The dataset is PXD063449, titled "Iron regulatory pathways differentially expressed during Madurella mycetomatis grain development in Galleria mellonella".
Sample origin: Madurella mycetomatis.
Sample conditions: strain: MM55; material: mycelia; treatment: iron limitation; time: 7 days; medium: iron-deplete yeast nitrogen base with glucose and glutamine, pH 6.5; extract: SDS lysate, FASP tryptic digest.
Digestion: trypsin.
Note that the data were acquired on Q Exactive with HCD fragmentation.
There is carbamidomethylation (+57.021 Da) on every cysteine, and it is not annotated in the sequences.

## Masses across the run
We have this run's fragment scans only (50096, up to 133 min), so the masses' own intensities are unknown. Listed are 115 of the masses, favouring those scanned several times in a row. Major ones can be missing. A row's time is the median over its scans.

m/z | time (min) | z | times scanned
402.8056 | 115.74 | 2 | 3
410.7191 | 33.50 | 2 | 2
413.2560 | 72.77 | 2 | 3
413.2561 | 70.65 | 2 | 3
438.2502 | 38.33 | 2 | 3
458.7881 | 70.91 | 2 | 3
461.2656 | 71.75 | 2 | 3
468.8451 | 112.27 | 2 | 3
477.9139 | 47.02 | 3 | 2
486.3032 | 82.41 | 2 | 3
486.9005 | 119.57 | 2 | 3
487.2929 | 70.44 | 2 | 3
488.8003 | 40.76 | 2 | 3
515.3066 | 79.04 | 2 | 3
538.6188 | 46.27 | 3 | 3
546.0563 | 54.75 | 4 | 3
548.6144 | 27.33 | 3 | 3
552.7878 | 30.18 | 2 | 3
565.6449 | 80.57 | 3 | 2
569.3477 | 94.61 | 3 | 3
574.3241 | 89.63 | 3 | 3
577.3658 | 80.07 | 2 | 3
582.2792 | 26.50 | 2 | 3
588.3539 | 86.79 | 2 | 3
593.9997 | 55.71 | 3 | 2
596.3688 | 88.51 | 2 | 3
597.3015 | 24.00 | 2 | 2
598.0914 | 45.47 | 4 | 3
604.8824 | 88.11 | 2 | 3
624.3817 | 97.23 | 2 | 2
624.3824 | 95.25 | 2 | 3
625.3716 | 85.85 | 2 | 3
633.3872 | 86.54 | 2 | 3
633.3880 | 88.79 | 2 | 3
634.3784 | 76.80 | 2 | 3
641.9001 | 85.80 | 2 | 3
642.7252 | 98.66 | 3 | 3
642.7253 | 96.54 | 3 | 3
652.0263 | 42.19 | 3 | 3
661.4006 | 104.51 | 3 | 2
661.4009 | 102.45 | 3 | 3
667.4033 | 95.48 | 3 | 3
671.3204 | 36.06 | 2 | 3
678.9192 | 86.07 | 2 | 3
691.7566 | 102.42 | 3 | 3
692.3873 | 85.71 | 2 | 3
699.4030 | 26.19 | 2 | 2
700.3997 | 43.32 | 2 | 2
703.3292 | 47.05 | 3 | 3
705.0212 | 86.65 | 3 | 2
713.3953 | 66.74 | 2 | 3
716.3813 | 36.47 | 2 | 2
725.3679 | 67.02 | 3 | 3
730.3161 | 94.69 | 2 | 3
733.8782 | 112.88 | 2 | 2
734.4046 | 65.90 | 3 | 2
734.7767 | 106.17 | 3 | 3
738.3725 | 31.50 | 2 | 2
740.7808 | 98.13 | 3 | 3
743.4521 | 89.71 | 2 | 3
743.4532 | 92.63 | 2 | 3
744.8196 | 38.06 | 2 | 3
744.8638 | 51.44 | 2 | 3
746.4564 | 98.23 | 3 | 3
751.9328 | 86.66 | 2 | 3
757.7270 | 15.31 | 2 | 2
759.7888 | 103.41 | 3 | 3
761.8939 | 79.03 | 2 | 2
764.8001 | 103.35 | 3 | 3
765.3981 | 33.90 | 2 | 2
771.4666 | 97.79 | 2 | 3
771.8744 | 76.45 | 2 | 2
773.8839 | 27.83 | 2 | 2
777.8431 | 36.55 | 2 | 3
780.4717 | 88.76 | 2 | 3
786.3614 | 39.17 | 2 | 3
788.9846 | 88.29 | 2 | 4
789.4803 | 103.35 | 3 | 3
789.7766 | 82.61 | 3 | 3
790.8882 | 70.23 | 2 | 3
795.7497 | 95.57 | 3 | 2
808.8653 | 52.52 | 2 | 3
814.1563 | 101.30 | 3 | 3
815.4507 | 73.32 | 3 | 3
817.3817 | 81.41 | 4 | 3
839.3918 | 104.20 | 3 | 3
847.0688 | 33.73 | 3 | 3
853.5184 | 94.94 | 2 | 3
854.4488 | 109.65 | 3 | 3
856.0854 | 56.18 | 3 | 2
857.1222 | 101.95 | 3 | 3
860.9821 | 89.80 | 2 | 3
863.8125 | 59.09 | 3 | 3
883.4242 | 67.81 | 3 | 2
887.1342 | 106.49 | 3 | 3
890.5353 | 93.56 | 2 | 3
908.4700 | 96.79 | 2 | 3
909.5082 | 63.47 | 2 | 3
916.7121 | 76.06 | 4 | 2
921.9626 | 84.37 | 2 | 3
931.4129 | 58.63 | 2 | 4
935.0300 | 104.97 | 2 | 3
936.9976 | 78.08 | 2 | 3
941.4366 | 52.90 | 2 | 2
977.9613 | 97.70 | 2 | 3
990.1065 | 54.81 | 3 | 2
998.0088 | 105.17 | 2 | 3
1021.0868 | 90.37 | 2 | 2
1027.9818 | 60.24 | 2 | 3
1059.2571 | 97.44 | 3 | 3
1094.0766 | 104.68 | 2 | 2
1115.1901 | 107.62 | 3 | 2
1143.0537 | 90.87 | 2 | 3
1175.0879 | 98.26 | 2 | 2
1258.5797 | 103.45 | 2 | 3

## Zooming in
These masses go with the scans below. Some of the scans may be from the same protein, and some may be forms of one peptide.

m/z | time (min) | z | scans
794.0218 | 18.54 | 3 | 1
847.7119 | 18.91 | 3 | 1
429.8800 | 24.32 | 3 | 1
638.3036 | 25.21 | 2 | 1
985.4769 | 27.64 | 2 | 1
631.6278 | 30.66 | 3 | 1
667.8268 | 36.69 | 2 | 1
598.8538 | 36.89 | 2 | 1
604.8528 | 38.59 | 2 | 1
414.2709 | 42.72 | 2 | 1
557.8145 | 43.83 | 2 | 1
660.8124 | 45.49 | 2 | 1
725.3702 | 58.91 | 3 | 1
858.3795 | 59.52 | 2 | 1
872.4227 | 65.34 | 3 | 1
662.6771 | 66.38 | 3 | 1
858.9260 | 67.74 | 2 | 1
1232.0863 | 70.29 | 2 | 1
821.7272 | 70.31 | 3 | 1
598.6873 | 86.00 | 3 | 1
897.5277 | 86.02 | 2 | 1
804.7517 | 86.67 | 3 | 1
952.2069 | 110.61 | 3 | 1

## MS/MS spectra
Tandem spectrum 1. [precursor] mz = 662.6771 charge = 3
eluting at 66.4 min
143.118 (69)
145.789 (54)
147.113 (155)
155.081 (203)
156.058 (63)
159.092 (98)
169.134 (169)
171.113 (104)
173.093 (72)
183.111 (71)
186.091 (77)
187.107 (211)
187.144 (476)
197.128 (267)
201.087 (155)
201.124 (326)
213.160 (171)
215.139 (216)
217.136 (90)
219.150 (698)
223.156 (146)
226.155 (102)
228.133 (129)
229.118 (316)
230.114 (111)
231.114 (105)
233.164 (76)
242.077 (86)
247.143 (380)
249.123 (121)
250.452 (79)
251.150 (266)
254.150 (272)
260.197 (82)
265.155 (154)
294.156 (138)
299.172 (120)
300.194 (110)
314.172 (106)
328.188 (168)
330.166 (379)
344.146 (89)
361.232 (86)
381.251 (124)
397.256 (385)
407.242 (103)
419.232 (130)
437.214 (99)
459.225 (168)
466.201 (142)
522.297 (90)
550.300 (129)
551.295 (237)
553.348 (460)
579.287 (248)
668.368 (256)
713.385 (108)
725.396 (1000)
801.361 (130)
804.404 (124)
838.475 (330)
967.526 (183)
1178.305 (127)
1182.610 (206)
Possible peptides: {"VFTLDLDGSAELGN[+0.9840]GVHIK": "very high"}
Annotation:
y7: 725.396
a2: 219.150
y5: 553.348
y3: 397.256
b2: 247.143
internal TLD: 330.166
y8: 838.475
y6: 668.368
y12: 1182.610
y9: 967.526
y1: 147.113
internal GVH: 294.156
b7: 804.404
internal AEL: 314.172
internal GVHI: 407.242
internal DLD: 344.146
y2: 260.197

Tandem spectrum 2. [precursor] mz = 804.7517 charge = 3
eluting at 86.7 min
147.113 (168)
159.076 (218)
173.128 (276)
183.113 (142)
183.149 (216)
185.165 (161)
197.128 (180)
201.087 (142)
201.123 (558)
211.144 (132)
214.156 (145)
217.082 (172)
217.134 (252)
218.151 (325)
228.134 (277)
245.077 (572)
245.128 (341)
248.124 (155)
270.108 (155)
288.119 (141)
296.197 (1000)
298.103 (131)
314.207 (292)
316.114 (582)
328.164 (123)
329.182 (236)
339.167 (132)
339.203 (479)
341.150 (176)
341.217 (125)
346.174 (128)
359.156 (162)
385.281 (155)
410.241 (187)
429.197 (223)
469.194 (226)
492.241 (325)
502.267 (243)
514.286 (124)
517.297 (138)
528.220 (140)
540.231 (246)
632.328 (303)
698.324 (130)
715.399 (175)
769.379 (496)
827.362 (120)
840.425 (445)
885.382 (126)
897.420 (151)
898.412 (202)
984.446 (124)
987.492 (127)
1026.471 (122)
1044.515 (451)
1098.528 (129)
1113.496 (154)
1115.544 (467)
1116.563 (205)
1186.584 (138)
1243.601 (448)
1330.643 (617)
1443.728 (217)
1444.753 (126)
Possible peptides: {"LSLVQLDEALSGAAGFAHDAVEAK": "very high"}
Annotation:
b3-H2O: 296.197
y14: 1330.643
internal DEA: 316.114
internal DE: 245.077
b2: 201.123
y7: 769.379
y11: 1115.544
y10: 1044.515
y13: 1243.601
y8: 840.425
y2: 218.151
y6: 632.328
b3: 314.207
internal VQ: 228.134
a2: 173.128
y3-H2O: 329.182
internal LDEA: 429.197
y15: 1443.728
internal DE-CO: 217.082
y1: 147.113
b2-H2O: 183.113
internal EA: 201.087
y5: 517.297
y12: 1186.584
internal DEA-H2O: 298.103
y11-NH3: 1098.528
y9: 987.492
internal LVQ: 341.217

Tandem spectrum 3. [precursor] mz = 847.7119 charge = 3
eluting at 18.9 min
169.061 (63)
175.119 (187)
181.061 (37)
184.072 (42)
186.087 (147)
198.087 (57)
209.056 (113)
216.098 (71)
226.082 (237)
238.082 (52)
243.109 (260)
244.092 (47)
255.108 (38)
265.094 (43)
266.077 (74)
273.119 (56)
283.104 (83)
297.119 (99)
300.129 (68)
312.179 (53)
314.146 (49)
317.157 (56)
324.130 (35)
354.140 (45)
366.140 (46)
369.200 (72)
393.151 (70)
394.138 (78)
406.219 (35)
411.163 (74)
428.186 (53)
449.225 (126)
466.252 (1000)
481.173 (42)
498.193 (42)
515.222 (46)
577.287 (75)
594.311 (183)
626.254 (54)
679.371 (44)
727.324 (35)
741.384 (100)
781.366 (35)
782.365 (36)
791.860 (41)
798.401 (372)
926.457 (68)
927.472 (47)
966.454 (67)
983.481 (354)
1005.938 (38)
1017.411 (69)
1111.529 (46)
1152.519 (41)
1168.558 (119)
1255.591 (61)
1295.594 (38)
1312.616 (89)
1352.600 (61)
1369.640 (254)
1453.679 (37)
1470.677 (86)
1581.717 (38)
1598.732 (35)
Possible peptides: {"NQGQSQGQDQTGGSGQGQGFQPGHR": "very high"}
Annotation:
y4: 466.252
y7: 798.401
y9: 983.481
b2: 243.109
y14: 1369.640
b2-NH3: 226.082
y1: 175.119
y5: 594.311
internal QG: 186.087
y4-NH3: 449.225
y11: 1168.558
y6: 741.384
y13: 1312.616
y15: 1470.677
b3-NH3: 283.104
y5-NH3: 577.287
b4-NH3: 411.163
y3: 369.200
internal QS: 216.098
y8: 926.457
b3: 300.129
y9-NH3: 966.454
y14-NH3: 1352.600
y12: 1255.591
internal QS-H2O: 198.087
internal GQS: 273.119
b6-NH3: 626.254
y2: 312.179
b4: 428.186
internal QGQ: 314.146
internal QD: 244.092
b5: 515.222
y10: 1111.529
b5-NH3: 498.193
y13-NH3: 1295.594
internal GQS-H2O: 255.108
y16-NH3: 1581.717
y16: 1598.732
y7-NH3: 781.366
y15-NH3²⁺: 727.324

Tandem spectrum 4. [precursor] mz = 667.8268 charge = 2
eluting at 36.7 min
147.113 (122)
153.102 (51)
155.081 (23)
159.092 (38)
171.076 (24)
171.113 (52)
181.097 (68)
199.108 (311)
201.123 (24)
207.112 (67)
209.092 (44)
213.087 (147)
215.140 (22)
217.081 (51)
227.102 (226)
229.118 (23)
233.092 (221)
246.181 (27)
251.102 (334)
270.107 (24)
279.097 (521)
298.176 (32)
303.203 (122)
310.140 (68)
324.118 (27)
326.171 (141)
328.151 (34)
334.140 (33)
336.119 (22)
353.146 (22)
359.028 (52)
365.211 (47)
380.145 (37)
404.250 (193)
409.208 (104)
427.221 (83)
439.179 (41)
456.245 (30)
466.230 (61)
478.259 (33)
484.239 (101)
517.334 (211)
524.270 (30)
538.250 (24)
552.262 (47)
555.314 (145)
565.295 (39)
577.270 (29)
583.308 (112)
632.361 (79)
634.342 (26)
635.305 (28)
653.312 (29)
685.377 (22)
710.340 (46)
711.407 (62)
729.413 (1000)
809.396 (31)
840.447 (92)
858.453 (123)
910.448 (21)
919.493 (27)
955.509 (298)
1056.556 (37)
Possible peptides: {"YDTPEPDLTGVK": "very high"}
Annotation:
y7: 729.413
b2: 279.097
a2: 251.102
internal TP: 199.108
y9: 955.509
internal PE: 227.102
y5: 517.334
y4: 404.250
internal PD: 213.087
internal PDL: 326.171
y8: 858.453
y3: 303.203
y1: 147.113
internal PDLTGV: 583.308
internal PDLTG: 484.239
y8-H2O: 840.447
internal PDLT: 427.221
y6: 632.361
internal TPE-H2O: 310.140
internal TP-H2O: 181.097
y7-H2O: 711.407
internal TP-CO: 171.113
internal DT: 217.081
y7²⁺: 365.211
internal PEPDL: 552.262
internal PE-H2O: 209.092
internal PEPD: 439.179
y10: 1056.556
b3: 380.145
internal TPE: 328.151
y9²⁺: 478.259
internal PEPDLT: 653.312
y2: 246.181
internal DL-CO: 201.123
internal DL: 229.118
internal LT: 215.140

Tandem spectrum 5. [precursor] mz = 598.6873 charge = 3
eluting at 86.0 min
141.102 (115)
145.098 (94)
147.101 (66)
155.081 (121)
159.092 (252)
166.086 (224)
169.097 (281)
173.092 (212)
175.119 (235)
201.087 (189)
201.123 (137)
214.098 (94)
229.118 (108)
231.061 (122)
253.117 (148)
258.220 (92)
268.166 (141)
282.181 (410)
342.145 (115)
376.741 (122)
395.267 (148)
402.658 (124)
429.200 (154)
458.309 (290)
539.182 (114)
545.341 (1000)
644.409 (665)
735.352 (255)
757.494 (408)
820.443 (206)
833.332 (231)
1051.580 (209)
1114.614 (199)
Possible peptides: {"ATLPALLGDGQLVSGILR": "high"}
Annotation:
y5: 545.341
y6: 644.409
internal LPA: 282.181
y7: 757.494
y4: 458.309
internal PA: 169.097
y1: 175.119
b2: 173.092
y11: 1114.614
internal LPAL: 395.267
b3-H2O: 268.166
b2-H2O: 155.081
internal PA-CO: 141.102
a2: 145.098

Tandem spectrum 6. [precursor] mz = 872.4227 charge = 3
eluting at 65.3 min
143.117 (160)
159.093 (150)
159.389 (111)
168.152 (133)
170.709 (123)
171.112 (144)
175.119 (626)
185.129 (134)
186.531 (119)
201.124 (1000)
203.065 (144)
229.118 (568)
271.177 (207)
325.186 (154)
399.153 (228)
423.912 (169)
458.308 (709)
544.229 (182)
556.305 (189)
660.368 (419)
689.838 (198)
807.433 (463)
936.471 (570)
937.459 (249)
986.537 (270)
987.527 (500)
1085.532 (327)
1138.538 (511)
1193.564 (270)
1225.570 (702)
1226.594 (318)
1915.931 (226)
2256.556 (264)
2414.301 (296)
Possible peptides: {"VETDALLRDNNFSSDEFSDAVLR via the M+2 peak": "low", "VETDALLRDN[+0.9840]NFSSDEFSDAVLR via the M+1 peak": "very low", "VETDALLRDNN[+0.9840]FSSDEFSDAVLR via the M+1 peak": "very low"}
The 1 Da shift has two readings: isotope or deamidation.
Annotation (first sequence):
a2: 201.124
y4: 458.308
y11: 1225.570
y1: 175.119
y8: 936.471
b2: 229.118
y10: 1138.538
y7: 807.433
y6: 660.368
y2-NH3: 271.177
y5-NH3: 556.305
internal AV-CO: 143.117
internal AV: 171.112
internal SD: 203.065
internal AL: 185.129

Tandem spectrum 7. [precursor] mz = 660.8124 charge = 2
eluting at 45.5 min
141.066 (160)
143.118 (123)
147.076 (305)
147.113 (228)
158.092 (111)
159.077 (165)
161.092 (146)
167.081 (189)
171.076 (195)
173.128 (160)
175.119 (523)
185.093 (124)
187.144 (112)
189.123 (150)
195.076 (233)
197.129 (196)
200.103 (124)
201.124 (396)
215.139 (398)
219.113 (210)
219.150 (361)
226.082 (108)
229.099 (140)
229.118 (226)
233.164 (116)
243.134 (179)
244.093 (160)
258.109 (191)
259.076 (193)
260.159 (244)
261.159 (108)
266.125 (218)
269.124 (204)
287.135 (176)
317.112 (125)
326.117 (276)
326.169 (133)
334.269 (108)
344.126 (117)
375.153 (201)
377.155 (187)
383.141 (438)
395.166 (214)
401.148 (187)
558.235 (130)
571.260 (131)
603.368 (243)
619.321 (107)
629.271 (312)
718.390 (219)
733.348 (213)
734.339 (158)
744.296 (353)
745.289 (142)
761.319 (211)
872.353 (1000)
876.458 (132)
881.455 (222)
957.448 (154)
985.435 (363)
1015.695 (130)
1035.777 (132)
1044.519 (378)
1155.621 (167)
Possible peptides: {"HQEYADQIFVA": "very high"}
Annotation:
b7: 872.353
b8: 985.435
b6: 744.296
b5: 629.271
b2: 266.125
b3: 395.166
b3-H2O: 377.155
a8: 957.448
y2: 189.123
b4: 558.235

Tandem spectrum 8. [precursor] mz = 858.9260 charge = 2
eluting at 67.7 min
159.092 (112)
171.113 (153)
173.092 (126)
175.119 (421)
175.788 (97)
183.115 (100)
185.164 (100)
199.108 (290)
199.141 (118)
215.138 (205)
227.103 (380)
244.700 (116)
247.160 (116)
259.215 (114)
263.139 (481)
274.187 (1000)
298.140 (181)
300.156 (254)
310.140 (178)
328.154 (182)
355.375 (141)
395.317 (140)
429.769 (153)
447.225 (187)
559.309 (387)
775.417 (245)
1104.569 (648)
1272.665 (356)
Possible peptides: {"TPEEGVSLEMLAADVR": "high"}
Annotation:
y2: 274.187
y10: 1104.569
y1: 175.119
internal PE: 227.103
b2: 199.108
a3: 300.156
y7: 775.417
b3: 328.154
b3-H2O: 310.140
a2: 171.113

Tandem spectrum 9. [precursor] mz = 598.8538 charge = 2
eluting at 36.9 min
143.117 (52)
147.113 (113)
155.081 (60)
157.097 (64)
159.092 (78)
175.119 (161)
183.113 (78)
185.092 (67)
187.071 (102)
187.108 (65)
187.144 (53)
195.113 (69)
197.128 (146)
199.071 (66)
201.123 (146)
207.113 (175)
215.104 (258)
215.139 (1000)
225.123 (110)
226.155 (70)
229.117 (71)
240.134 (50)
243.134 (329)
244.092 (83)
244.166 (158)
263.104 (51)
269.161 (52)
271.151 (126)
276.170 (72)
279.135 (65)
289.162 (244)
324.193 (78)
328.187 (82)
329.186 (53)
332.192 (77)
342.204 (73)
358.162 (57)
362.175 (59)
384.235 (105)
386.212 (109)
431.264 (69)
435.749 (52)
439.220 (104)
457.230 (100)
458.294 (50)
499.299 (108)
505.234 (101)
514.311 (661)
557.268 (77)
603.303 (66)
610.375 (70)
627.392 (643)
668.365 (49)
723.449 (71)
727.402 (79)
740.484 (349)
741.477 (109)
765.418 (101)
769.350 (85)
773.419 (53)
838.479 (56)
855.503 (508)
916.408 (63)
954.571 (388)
Possible peptides: {"EIVDILGGRPK": "very high"}
Annotation:
a2: 215.139
y5: 514.311
y6: 627.392
y8: 855.503
y9: 954.571
y7: 740.484
b2: 243.134
internal VD: 215.104
y2: 244.166
internal DI-CO: 201.123
internal GGR: 271.151
y1: 147.113
b2-H2O: 225.123
internal LGGR: 384.235
b4-H2O: 439.220
b4: 457.230
internal IVD: 328.187
b3-H2O: 324.193
b3: 342.204
y7-NH3: 723.449
internal DI: 229.117
y6-NH3: 610.375
y2-H2O: 226.155
internal VD-CO: 187.108
y8-NH3: 838.479

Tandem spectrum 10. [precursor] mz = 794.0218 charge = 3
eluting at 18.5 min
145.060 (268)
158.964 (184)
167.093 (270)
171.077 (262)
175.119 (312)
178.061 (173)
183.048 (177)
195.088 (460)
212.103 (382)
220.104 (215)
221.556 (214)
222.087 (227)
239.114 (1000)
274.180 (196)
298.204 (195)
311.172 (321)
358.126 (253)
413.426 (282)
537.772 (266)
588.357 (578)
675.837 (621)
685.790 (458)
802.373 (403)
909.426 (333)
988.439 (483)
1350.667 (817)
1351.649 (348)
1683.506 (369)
Possible peptides: {"SGSTAGTSQGNANGDDAGAGDGSIRR via the M+1 peak": "low"}
Annotation:
y5: 588.357
y21²⁺: 988.439
y19²⁺: 909.426
y1: 175.119
b2: 145.060
y11²⁺: 537.772

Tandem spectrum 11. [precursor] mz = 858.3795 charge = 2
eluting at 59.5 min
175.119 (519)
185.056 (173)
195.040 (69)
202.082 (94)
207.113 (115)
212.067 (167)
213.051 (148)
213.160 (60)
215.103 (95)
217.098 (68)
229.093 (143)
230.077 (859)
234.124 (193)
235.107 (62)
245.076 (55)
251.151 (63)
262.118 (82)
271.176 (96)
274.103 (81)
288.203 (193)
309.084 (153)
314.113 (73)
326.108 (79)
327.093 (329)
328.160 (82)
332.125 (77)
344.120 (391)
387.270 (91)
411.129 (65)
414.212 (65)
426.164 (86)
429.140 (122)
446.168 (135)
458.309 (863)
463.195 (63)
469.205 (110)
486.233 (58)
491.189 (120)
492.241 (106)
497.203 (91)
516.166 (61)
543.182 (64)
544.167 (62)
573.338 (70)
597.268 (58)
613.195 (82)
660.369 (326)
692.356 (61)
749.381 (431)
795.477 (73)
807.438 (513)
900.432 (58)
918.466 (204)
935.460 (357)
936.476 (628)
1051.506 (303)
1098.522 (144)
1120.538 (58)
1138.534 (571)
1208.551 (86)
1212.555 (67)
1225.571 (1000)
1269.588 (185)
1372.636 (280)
Possible peptides: {"DNNFSSDEFSDAVLR": "very high"}
Annotation:
y11: 1225.571
y4: 458.309
b2: 230.077
y8: 936.476
y10: 1138.534
y1: 175.119
y7: 807.438
b3: 344.120
b3-NH3: 327.093
y6: 660.369
y9: 1051.506
y12: 1372.636
y8-H2O: 918.466
y2: 288.203
internal NF-CO: 234.124
b2-H2O: 212.067
b2-NH3: 213.051
internal NN: 229.093
b4: 491.189
internal FS-CO: 207.113
y2-NH3: 271.176
a2: 202.082
y3: 387.270
y11-NH3: 1208.551
internal NF: 262.118
internal SDA: 274.103
b3-H2O: 326.108
y5: 573.338
internal FS-H2O: 217.098
a4: 463.195
internal FS: 235.107
internal VL: 213.160
y10-H2O: 1120.538
internal DE: 245.076

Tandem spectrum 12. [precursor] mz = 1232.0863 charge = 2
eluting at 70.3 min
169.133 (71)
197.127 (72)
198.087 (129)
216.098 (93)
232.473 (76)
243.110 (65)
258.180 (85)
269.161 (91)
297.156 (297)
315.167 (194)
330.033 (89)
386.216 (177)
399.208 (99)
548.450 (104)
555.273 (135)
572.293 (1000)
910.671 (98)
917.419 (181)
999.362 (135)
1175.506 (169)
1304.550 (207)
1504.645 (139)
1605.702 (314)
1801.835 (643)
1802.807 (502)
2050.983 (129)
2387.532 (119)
Possible peptides: {"GASVVFTPVTTVEEEETDWPNR": "high"}
Annotation:
y4: 572.293
y15: 1801.835
y13: 1605.702
b4-H2O: 297.156
y10: 1304.550
b4: 315.167
y7: 917.419
y3: 386.216
y9: 1175.506
y12: 1504.645
y4-NH3: 555.273
b3-H2O: 198.087
b3: 216.098
internal PV: 197.127
internal PV-CO: 169.133

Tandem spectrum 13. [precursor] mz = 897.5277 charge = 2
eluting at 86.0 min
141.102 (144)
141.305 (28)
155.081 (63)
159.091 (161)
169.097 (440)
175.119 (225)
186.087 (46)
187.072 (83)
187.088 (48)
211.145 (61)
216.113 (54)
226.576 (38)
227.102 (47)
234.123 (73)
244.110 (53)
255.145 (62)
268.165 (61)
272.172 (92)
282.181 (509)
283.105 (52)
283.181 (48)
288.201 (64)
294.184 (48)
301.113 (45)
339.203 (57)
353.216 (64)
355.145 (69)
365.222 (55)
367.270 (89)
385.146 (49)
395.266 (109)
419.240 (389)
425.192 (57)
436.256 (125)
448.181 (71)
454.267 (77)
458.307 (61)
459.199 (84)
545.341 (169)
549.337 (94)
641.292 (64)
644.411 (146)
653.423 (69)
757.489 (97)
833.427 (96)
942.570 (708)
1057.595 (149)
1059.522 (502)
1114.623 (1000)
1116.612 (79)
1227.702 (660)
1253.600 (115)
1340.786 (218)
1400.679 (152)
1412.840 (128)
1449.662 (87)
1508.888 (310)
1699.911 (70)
Same neutral mass as scan 5, in a different charge state and at about the same time. Shared peaks include that scan's y1, y4, y5, y6, y7 and y11.
Possible peptides: {"ATLPALLGDGQLVSGILR": "very high"}
Annotation:
y11: 1114.623
y9: 942.570
y12: 1227.702
internal LPA: 282.181
internal PA: 169.097
y15: 1508.888
y1: 175.119
y13: 1340.786
y5: 545.341
y10: 1057.595
y6: 644.411
internal PA-CO: 141.102
b5-H2O: 436.256
internal LPAL: 395.266
y7: 757.489
b6-H2O: 549.337
b5: 454.267
y2: 288.201
b2-H2O: 155.081
b3-H2O: 268.165
internal LP: 211.145
y4: 458.307
b4-H2O: 365.222
internal GQ: 186.087
internal DGQ: 301.113

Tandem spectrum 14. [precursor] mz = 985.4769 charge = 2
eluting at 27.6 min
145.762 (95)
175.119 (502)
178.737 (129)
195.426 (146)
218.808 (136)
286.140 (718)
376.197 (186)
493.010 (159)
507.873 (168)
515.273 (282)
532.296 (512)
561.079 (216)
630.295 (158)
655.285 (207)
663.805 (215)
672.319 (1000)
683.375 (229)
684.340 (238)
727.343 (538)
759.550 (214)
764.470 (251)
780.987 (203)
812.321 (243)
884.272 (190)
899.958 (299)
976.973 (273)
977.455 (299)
Possible peptides: no peptide assigned

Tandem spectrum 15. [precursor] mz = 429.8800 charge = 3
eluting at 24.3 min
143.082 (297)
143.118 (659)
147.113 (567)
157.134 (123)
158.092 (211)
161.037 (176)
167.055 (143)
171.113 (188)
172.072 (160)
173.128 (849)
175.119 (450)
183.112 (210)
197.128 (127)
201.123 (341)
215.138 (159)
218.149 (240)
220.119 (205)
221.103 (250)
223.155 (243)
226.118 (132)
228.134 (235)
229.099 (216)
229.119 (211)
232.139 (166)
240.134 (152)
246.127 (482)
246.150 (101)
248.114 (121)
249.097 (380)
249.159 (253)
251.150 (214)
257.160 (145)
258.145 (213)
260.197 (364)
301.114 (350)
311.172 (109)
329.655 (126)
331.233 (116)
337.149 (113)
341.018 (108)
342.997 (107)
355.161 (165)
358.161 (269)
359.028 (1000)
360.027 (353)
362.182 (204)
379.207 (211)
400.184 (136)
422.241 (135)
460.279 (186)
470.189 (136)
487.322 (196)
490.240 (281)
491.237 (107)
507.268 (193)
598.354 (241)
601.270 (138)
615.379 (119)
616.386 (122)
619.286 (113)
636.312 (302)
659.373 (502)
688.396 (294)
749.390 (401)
Possible peptides: {"CIQHLEQFGR": "very high"}
Annotation:
a2: 246.127
y1: 175.119
y6: 749.390
y5: 636.312
y4-NH3: 490.240
y1-NH3: 158.092
y3: 379.207
y3-NH3: 362.182
y4: 507.268
y2: 232.139
y5-NH3: 619.286

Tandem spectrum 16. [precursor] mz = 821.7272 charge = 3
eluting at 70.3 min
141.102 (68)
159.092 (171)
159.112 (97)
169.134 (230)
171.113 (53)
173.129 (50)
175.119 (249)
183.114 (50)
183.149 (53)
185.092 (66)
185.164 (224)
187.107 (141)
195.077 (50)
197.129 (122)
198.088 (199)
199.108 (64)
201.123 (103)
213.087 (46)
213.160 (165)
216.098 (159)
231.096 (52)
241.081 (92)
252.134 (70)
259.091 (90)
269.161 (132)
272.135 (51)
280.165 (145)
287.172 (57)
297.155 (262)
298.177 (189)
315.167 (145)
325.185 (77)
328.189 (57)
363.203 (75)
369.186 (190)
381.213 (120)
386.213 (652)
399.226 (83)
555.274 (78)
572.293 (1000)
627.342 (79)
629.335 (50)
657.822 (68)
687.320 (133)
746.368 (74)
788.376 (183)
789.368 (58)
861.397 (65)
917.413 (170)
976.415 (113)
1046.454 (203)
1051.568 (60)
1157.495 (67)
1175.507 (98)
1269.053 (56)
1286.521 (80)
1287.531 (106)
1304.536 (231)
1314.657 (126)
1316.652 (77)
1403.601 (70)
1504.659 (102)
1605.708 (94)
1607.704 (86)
Same neutral mass as scan 12, at another charge and at about the same time. The peaks in common include scan 12's b4, y3, y4, y7, y9, y10, y12 and y13.
Possible peptides: {"GASVVFTPVTTVEEEETDWPNR": "very high"}
Annotation:
y4: 572.293
y3: 386.213
b4-H2O: 297.155
y1: 175.119
y10: 1304.536
internal PV-CO: 169.134
y8: 1046.454
b3-H2O: 198.088
y3-NH3: 369.186
internal TPV: 298.177
y6: 788.376
imm. W: 159.092
y7: 917.413
b3: 216.098
internal TPV-H2O: 280.165
b4: 315.167
internal SV: 187.107
y5: 687.320
internal PV: 197.129
y10-H2O isotope: 1287.531
internal VT: 201.123
y12: 1504.659
y9: 1175.507
internal SV-CO: 159.112
y13: 1605.708
internal EE-H2O: 241.081
internal EE: 259.091
internal TPVT: 399.226
y10-H2O: 1286.521
y4-NH3: 555.274
y11: 1403.601
y9-H2O: 1157.495
internal TP: 199.108
a4: 287.172
internal TP-CO: 171.113
internal ET: 231.096
y2-NH3: 272.135
internal VT-CO: 173.129
internal VT-H2O: 183.114
internal ET-H2O: 213.087

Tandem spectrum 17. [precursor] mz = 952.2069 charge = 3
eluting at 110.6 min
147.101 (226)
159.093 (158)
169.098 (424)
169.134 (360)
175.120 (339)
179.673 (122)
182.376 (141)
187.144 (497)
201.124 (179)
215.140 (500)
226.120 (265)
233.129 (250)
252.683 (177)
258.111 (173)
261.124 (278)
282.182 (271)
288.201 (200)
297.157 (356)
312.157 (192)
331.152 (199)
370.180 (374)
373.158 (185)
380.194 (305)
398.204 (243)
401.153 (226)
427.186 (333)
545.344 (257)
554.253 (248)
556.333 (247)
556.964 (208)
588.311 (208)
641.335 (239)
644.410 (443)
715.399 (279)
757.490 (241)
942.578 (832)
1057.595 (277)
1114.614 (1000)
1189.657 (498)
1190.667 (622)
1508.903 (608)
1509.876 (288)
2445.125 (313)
Relative to scan 13, this peptide measures about 1060.56 Da heavier. The peaks in common include scan 13's y2, y5, y6, y7, y9, y10, y11 and y15.
Possible peptides: {"TLFTPYLPQATLPALLGDGQLVSGILR": "high"}
Annotation:
y11: 1114.614
y9: 942.578
y15: 1508.903
b2: 215.140
a2: 187.144
y6: 644.410
internal PQA: 297.157
y1: 175.120
y10: 1057.595
internal LPA: 282.182
y5: 545.344
internal PQAT: 398.204
y7: 757.490
y2: 288.201

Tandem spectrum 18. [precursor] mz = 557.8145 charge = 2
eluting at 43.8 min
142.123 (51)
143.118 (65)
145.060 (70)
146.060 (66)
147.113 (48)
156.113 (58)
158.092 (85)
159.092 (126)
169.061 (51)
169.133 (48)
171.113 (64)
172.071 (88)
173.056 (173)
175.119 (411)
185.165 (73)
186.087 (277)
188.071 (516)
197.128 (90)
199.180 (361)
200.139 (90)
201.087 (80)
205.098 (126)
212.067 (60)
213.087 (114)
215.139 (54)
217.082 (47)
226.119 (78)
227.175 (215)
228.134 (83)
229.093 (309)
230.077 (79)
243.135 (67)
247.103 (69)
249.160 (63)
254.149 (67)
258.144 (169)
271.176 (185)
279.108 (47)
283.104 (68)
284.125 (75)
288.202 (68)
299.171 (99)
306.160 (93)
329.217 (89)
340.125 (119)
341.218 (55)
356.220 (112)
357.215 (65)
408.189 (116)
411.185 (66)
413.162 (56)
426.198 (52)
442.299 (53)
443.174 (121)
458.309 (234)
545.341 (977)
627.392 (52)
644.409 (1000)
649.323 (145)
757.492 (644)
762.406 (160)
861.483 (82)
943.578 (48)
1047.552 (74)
Relative to scan 5, the neutral mass is about 679.43 Da lighter. The peaks in common include that scan's y1, y4, y5, y6 and y7.
Possible peptides: {"GDGQLVSGILR": "very high"}
Annotation:
y6: 644.409
y5: 545.341
y7: 757.492
y1: 175.119
internal IL-CO: 199.180
internal GQ: 186.087
y4: 458.309
internal IL: 227.175
y2-NH3: 271.176
b2: 173.056
internal SGI: 258.144
b4-H2O: 340.125
internal GQL: 299.171
y1-NH3: 158.092
b3: 230.077
a2: 145.060
y2: 288.202
internal LVSG: 357.215
internal GI-CO: 143.118
internal GI: 171.113
b3-H2O: 212.067
internal QLV: 341.218

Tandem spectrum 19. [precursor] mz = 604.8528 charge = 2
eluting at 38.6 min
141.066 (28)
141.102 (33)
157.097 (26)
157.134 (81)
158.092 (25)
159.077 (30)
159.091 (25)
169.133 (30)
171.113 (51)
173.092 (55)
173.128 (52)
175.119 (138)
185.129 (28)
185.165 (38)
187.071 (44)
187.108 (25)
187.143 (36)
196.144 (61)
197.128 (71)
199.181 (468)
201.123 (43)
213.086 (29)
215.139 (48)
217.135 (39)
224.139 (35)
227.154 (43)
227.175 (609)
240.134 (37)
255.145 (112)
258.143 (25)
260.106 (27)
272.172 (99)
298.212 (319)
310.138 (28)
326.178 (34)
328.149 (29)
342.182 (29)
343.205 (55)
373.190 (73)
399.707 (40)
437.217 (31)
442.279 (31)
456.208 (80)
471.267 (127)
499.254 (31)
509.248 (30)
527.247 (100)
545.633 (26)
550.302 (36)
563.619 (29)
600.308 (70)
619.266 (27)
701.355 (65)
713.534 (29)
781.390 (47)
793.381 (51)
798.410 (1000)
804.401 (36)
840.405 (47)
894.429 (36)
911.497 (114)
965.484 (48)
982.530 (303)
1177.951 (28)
Possible peptides: {"LIAIPTEQAPR": "very high"}
Annotation:
y7: 798.410
b2: 227.175
a2: 199.181
b3: 298.212
y9: 982.530
y1: 175.119
y4: 471.267
y8: 911.497
y2-NH3: 255.145
internal PTEQA: 527.247
y2: 272.172
internal IA-CO: 157.134
internal PTEQ: 456.208
y5: 600.308
y6: 701.355
y3: 343.205
y7-NH3: 781.390
y7²⁺: 399.707
y3-NH3: 326.178
internal PTE: 328.149
y6-H2O²⁺: 342.182
internal IA: 185.129
internal PTE-H2O: 310.138
y1-NH3: 158.092

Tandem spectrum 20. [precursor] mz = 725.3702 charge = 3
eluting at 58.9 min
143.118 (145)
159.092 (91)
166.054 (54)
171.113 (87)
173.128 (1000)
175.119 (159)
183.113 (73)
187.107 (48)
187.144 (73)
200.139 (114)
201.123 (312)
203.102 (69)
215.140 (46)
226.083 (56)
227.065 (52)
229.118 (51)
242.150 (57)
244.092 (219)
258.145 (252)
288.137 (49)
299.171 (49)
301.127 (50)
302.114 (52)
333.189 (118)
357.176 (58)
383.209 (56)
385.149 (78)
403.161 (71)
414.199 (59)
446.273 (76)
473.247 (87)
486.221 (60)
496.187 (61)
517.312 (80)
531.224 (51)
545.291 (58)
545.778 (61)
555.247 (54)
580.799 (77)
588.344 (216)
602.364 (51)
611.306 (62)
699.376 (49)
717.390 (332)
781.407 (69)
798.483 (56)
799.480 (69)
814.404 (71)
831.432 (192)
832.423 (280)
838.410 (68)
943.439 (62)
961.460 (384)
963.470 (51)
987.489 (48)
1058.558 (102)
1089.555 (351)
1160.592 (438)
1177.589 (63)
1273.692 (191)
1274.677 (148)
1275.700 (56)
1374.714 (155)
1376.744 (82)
Possible peptides: {"SIGLQDWTIAKEDEAAIASR": "high"}
Annotation:
a2: 173.128
y11: 1160.592
y9: 961.460
y10: 1089.555
y7: 717.390
b2: 201.123
y8: 832.423
b3: 258.145
internal QD: 244.092
y6: 588.344
y12: 1273.692
y1: 175.119
y13: 1374.714
internal IG-CO: 143.118
y3: 333.189
internal AK: 200.139
imm. W: 159.092
internal IG: 171.113
y5: 517.312
internal DWT-H2O: 385.149
y11²⁺: 580.799
y4: 446.273
b2-H2O: 183.113
internal TI-CO: 187.144
internal DWT: 403.161
y8-H2O: 814.404
y15²⁺: 838.410
y9-H2O: 943.439
internal GLQD: 414.199
internal LQD: 357.176
internal LQ: 242.150
internal DW: 302.114
internal QDWT: 531.224
y7-H2O: 699.376
internal GLQ: 299.171
internal WT: 288.137
y18²⁺: 987.489
internal TI: 215.140

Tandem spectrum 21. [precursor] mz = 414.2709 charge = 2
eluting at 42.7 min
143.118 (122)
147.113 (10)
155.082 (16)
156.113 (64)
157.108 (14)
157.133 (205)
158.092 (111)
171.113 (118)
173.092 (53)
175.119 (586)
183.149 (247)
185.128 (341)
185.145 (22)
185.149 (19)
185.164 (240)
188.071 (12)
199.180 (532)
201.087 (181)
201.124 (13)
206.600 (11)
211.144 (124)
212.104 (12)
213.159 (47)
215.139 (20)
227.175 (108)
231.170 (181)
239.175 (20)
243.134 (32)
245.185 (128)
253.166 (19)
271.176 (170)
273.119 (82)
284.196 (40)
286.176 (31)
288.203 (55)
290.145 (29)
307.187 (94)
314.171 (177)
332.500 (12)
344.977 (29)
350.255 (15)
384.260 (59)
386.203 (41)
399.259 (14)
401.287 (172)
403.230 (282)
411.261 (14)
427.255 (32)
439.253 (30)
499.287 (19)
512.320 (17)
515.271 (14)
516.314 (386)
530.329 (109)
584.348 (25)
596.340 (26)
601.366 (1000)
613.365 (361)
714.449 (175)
Possible peptides: {"LIAEILR": "very high"}
Annotation:
y5: 601.366
y1: 175.119
a2: 199.180
internal IA: 185.128
internal IA-CO: 157.133
internal AE: 201.087
internal IAE: 314.171
y6: 714.449
y3: 401.287
y2-NH3: 271.176
y1-NH3: 158.092
y4: 530.329
b2: 227.175
y3-NH3: 384.260
y2: 288.203
internal AE-CO: 173.092
internal EI: 243.134
b4: 427.255
internal EI-CO: 215.139
y4-H2O: 512.320
y1-H2O: 157.108
a4: 399.259

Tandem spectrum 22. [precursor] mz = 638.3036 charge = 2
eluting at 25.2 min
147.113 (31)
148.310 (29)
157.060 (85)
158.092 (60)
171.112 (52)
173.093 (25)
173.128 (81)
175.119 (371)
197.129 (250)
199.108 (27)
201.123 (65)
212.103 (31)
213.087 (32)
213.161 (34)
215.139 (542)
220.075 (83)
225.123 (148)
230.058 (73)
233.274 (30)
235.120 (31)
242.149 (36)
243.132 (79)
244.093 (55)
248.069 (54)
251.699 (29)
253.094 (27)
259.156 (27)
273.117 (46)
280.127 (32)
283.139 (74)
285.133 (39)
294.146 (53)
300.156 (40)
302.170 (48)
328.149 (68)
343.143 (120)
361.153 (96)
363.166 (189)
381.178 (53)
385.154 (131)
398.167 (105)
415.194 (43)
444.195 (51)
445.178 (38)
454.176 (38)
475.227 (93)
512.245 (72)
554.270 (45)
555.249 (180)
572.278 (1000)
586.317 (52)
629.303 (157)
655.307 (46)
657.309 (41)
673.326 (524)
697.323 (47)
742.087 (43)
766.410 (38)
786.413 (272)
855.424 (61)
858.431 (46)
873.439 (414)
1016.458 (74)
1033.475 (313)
Possible peptides: {"EICSLTPGQDR": "very high"}
Annotation:
y5: 572.278
a2: 215.139
y6: 673.326
y8: 873.439
y1: 175.119
y9: 1033.475
y7: 786.413
y5-NH3: 555.249
precursor-H2O²⁺: 629.303
b2-H2O: 225.123
b3-H2O: 385.154
internal ICS-H2O: 343.143
internal PGQD: 398.167
internal ICS: 361.153
y4: 475.227
internal CS-CO: 220.075
internal SL-CO: 173.128
b2: 243.132
internal PGQ: 283.139
y9-NH3: 1016.458
internal CS-H2O: 230.058
internal SL: 201.123
y8-H2O: 855.424
y1-NH3: 158.092
internal QD: 244.093
internal CS: 248.069
internal TP-CO: 171.112
internal SLT: 302.170
y6-H2O: 655.307
y2-NH3: 273.117
y5-H2O: 554.270
internal TP: 199.108

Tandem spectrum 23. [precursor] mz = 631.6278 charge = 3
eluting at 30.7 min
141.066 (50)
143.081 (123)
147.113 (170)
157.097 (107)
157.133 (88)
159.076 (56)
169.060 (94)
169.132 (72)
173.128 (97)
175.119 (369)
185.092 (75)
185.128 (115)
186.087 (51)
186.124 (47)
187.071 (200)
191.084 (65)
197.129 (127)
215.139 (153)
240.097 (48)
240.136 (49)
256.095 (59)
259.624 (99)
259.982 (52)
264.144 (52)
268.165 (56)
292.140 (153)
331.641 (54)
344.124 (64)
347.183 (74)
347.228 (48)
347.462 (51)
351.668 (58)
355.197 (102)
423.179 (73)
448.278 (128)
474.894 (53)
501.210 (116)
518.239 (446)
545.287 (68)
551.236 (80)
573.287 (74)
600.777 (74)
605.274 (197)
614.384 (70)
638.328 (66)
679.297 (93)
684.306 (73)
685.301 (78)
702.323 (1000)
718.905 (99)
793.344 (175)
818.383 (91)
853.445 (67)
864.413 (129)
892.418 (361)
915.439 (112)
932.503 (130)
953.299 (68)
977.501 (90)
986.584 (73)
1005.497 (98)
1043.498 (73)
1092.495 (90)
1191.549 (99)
Possible peptides: {"EGIPGHMQQGGVPSPMDR": "high"}
Annotation:
y6: 702.323
y4: 518.239
y1: 175.119
b2: 187.071
y5: 605.274
internal PGH: 292.140
internal VP: 197.129
y4-NH3: 501.210
y9: 915.439
internal GV: 157.097
y4²⁺: 259.624
b12: 1191.549
b2-H2O: 169.060
internal PGHMQQ: 679.297
b11: 1092.495
y6-NH3: 685.301
internal PS: 185.092
b6-H2O: 573.287
y10: 1043.498
internal PGHM: 423.179
y6-H2O: 684.306
internal VP-CO: 169.132
y6²⁺: 351.668
a2: 159.076
internal GIP: 268.165
internal QG: 186.087

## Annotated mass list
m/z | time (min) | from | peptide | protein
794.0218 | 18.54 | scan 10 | SGSTAGTSQGNANGDDAGAGDGSIRR via the M+1 peak (uncertain) | Virulence protein SSD1 (A0A175W0S7), if the peptide is right
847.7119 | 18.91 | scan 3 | NQGQSQGQDQTGGSGQGQGFQPGHR | Virulence protein SSD1 (A0A175W0S7)
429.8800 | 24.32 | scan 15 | CIQHLEQFGR | ATP-dependent 6-phosphofructokinase (A0A175VSN8)
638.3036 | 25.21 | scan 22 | EICSLTPGQDR | Virulence protein SSD1 (A0A175W0S7)
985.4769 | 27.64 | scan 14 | unlabelled | -
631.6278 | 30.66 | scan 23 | EGIPGHMQQGGVPSPMDR | ATP-dependent 6-phosphofructokinase (A0A175VSN8)
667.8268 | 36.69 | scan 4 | YDTPEPDLTGVK | ATP-dependent 6-phosphofructokinase (A0A175VSN8)
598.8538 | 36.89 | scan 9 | EIVDILGGRPK | ATP-dependent 6-phosphofructokinase (A0A175VSN8)
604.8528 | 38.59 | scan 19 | LIAIPTEQAPR | Virulence protein SSD1 (A0A175W0S7)
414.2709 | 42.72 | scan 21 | LIAEILR | ATP-dependent 6-phosphofructokinase (A0A175VSN8)
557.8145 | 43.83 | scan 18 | GDGQLVSGILR | Virulence protein SSD1 (A0A175W0S7)
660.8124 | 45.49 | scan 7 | HQEYADQIFVA | Virulence protein SSD1 (A0A175W0S7)
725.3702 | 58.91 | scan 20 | SIGLQDWTIAKEDEAAIASR | Virulence protein SSD1 (A0A175W0S7)
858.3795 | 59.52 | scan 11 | DNNFSSDEFSDAVLR | Virulence protein SSD1 (A0A175W0S7)
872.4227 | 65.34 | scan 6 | VETDALLRDNNFSSDEFSDAVLR via the M+2 peak (uncertain) | Virulence protein SSD1 (A0A175W0S7)
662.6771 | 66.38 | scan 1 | VFTLDLDGSAELGN[+0.9840]GVHIK | Virulence protein SSD1 (A0A175W0S7)
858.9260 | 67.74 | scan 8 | TPEEGVSLEMLAADVR | ATP-dependent 6-phosphofructokinase (A0A175VSN8)
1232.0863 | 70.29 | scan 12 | GASVVFTPVTTVEEEETDWPNR | ATP-dependent 6-phosphofructokinase (A0A175VSN8)
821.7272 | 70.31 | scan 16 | GASVVFTPVTTVEEEETDWPNR | ATP-dependent 6-phosphofructokinase (A0A175VSN8)
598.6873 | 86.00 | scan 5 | ATLPALLGDGQLVSGILR | Virulence protein SSD1 (A0A175W0S7)
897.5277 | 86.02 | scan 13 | ATLPALLGDGQLVSGILR | Virulence protein SSD1 (A0A175W0S7)
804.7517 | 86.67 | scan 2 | LSLVQLDEALSGAAGFAHDAVEAK | Virulence protein SSD1 (A0A175W0S7)
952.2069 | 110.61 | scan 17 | TLFTPYLPQATLPALLGDGQLVSGILR | Virulence protein SSD1 (A0A175W0S7)

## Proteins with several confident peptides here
- Scans 1, 2, 3, 5, 6, 7, 11, 13, 17, 18, 19, 20 and 22: 12 peptides of Virulence protein SSD1 (MMYC01_205746, A0A175W0S7). These scans cover residues 309-333, 424-450, 655-665, 671-681, 709-751, 759-777, 831-841 and 875-898 of its 1369 residues. Scan 10 may belong here too.
- Scans 4, 8, 9, 12, 15, 16, 21 and 23: 7 peptides of ATP-dependent 6-phosphofructokinase (MMYC01_206526, A0A175VSN8). These scans cover residues 663-678, 711-717, 728-745, 755-764, 784-805 and 817-839 of its 850 residues.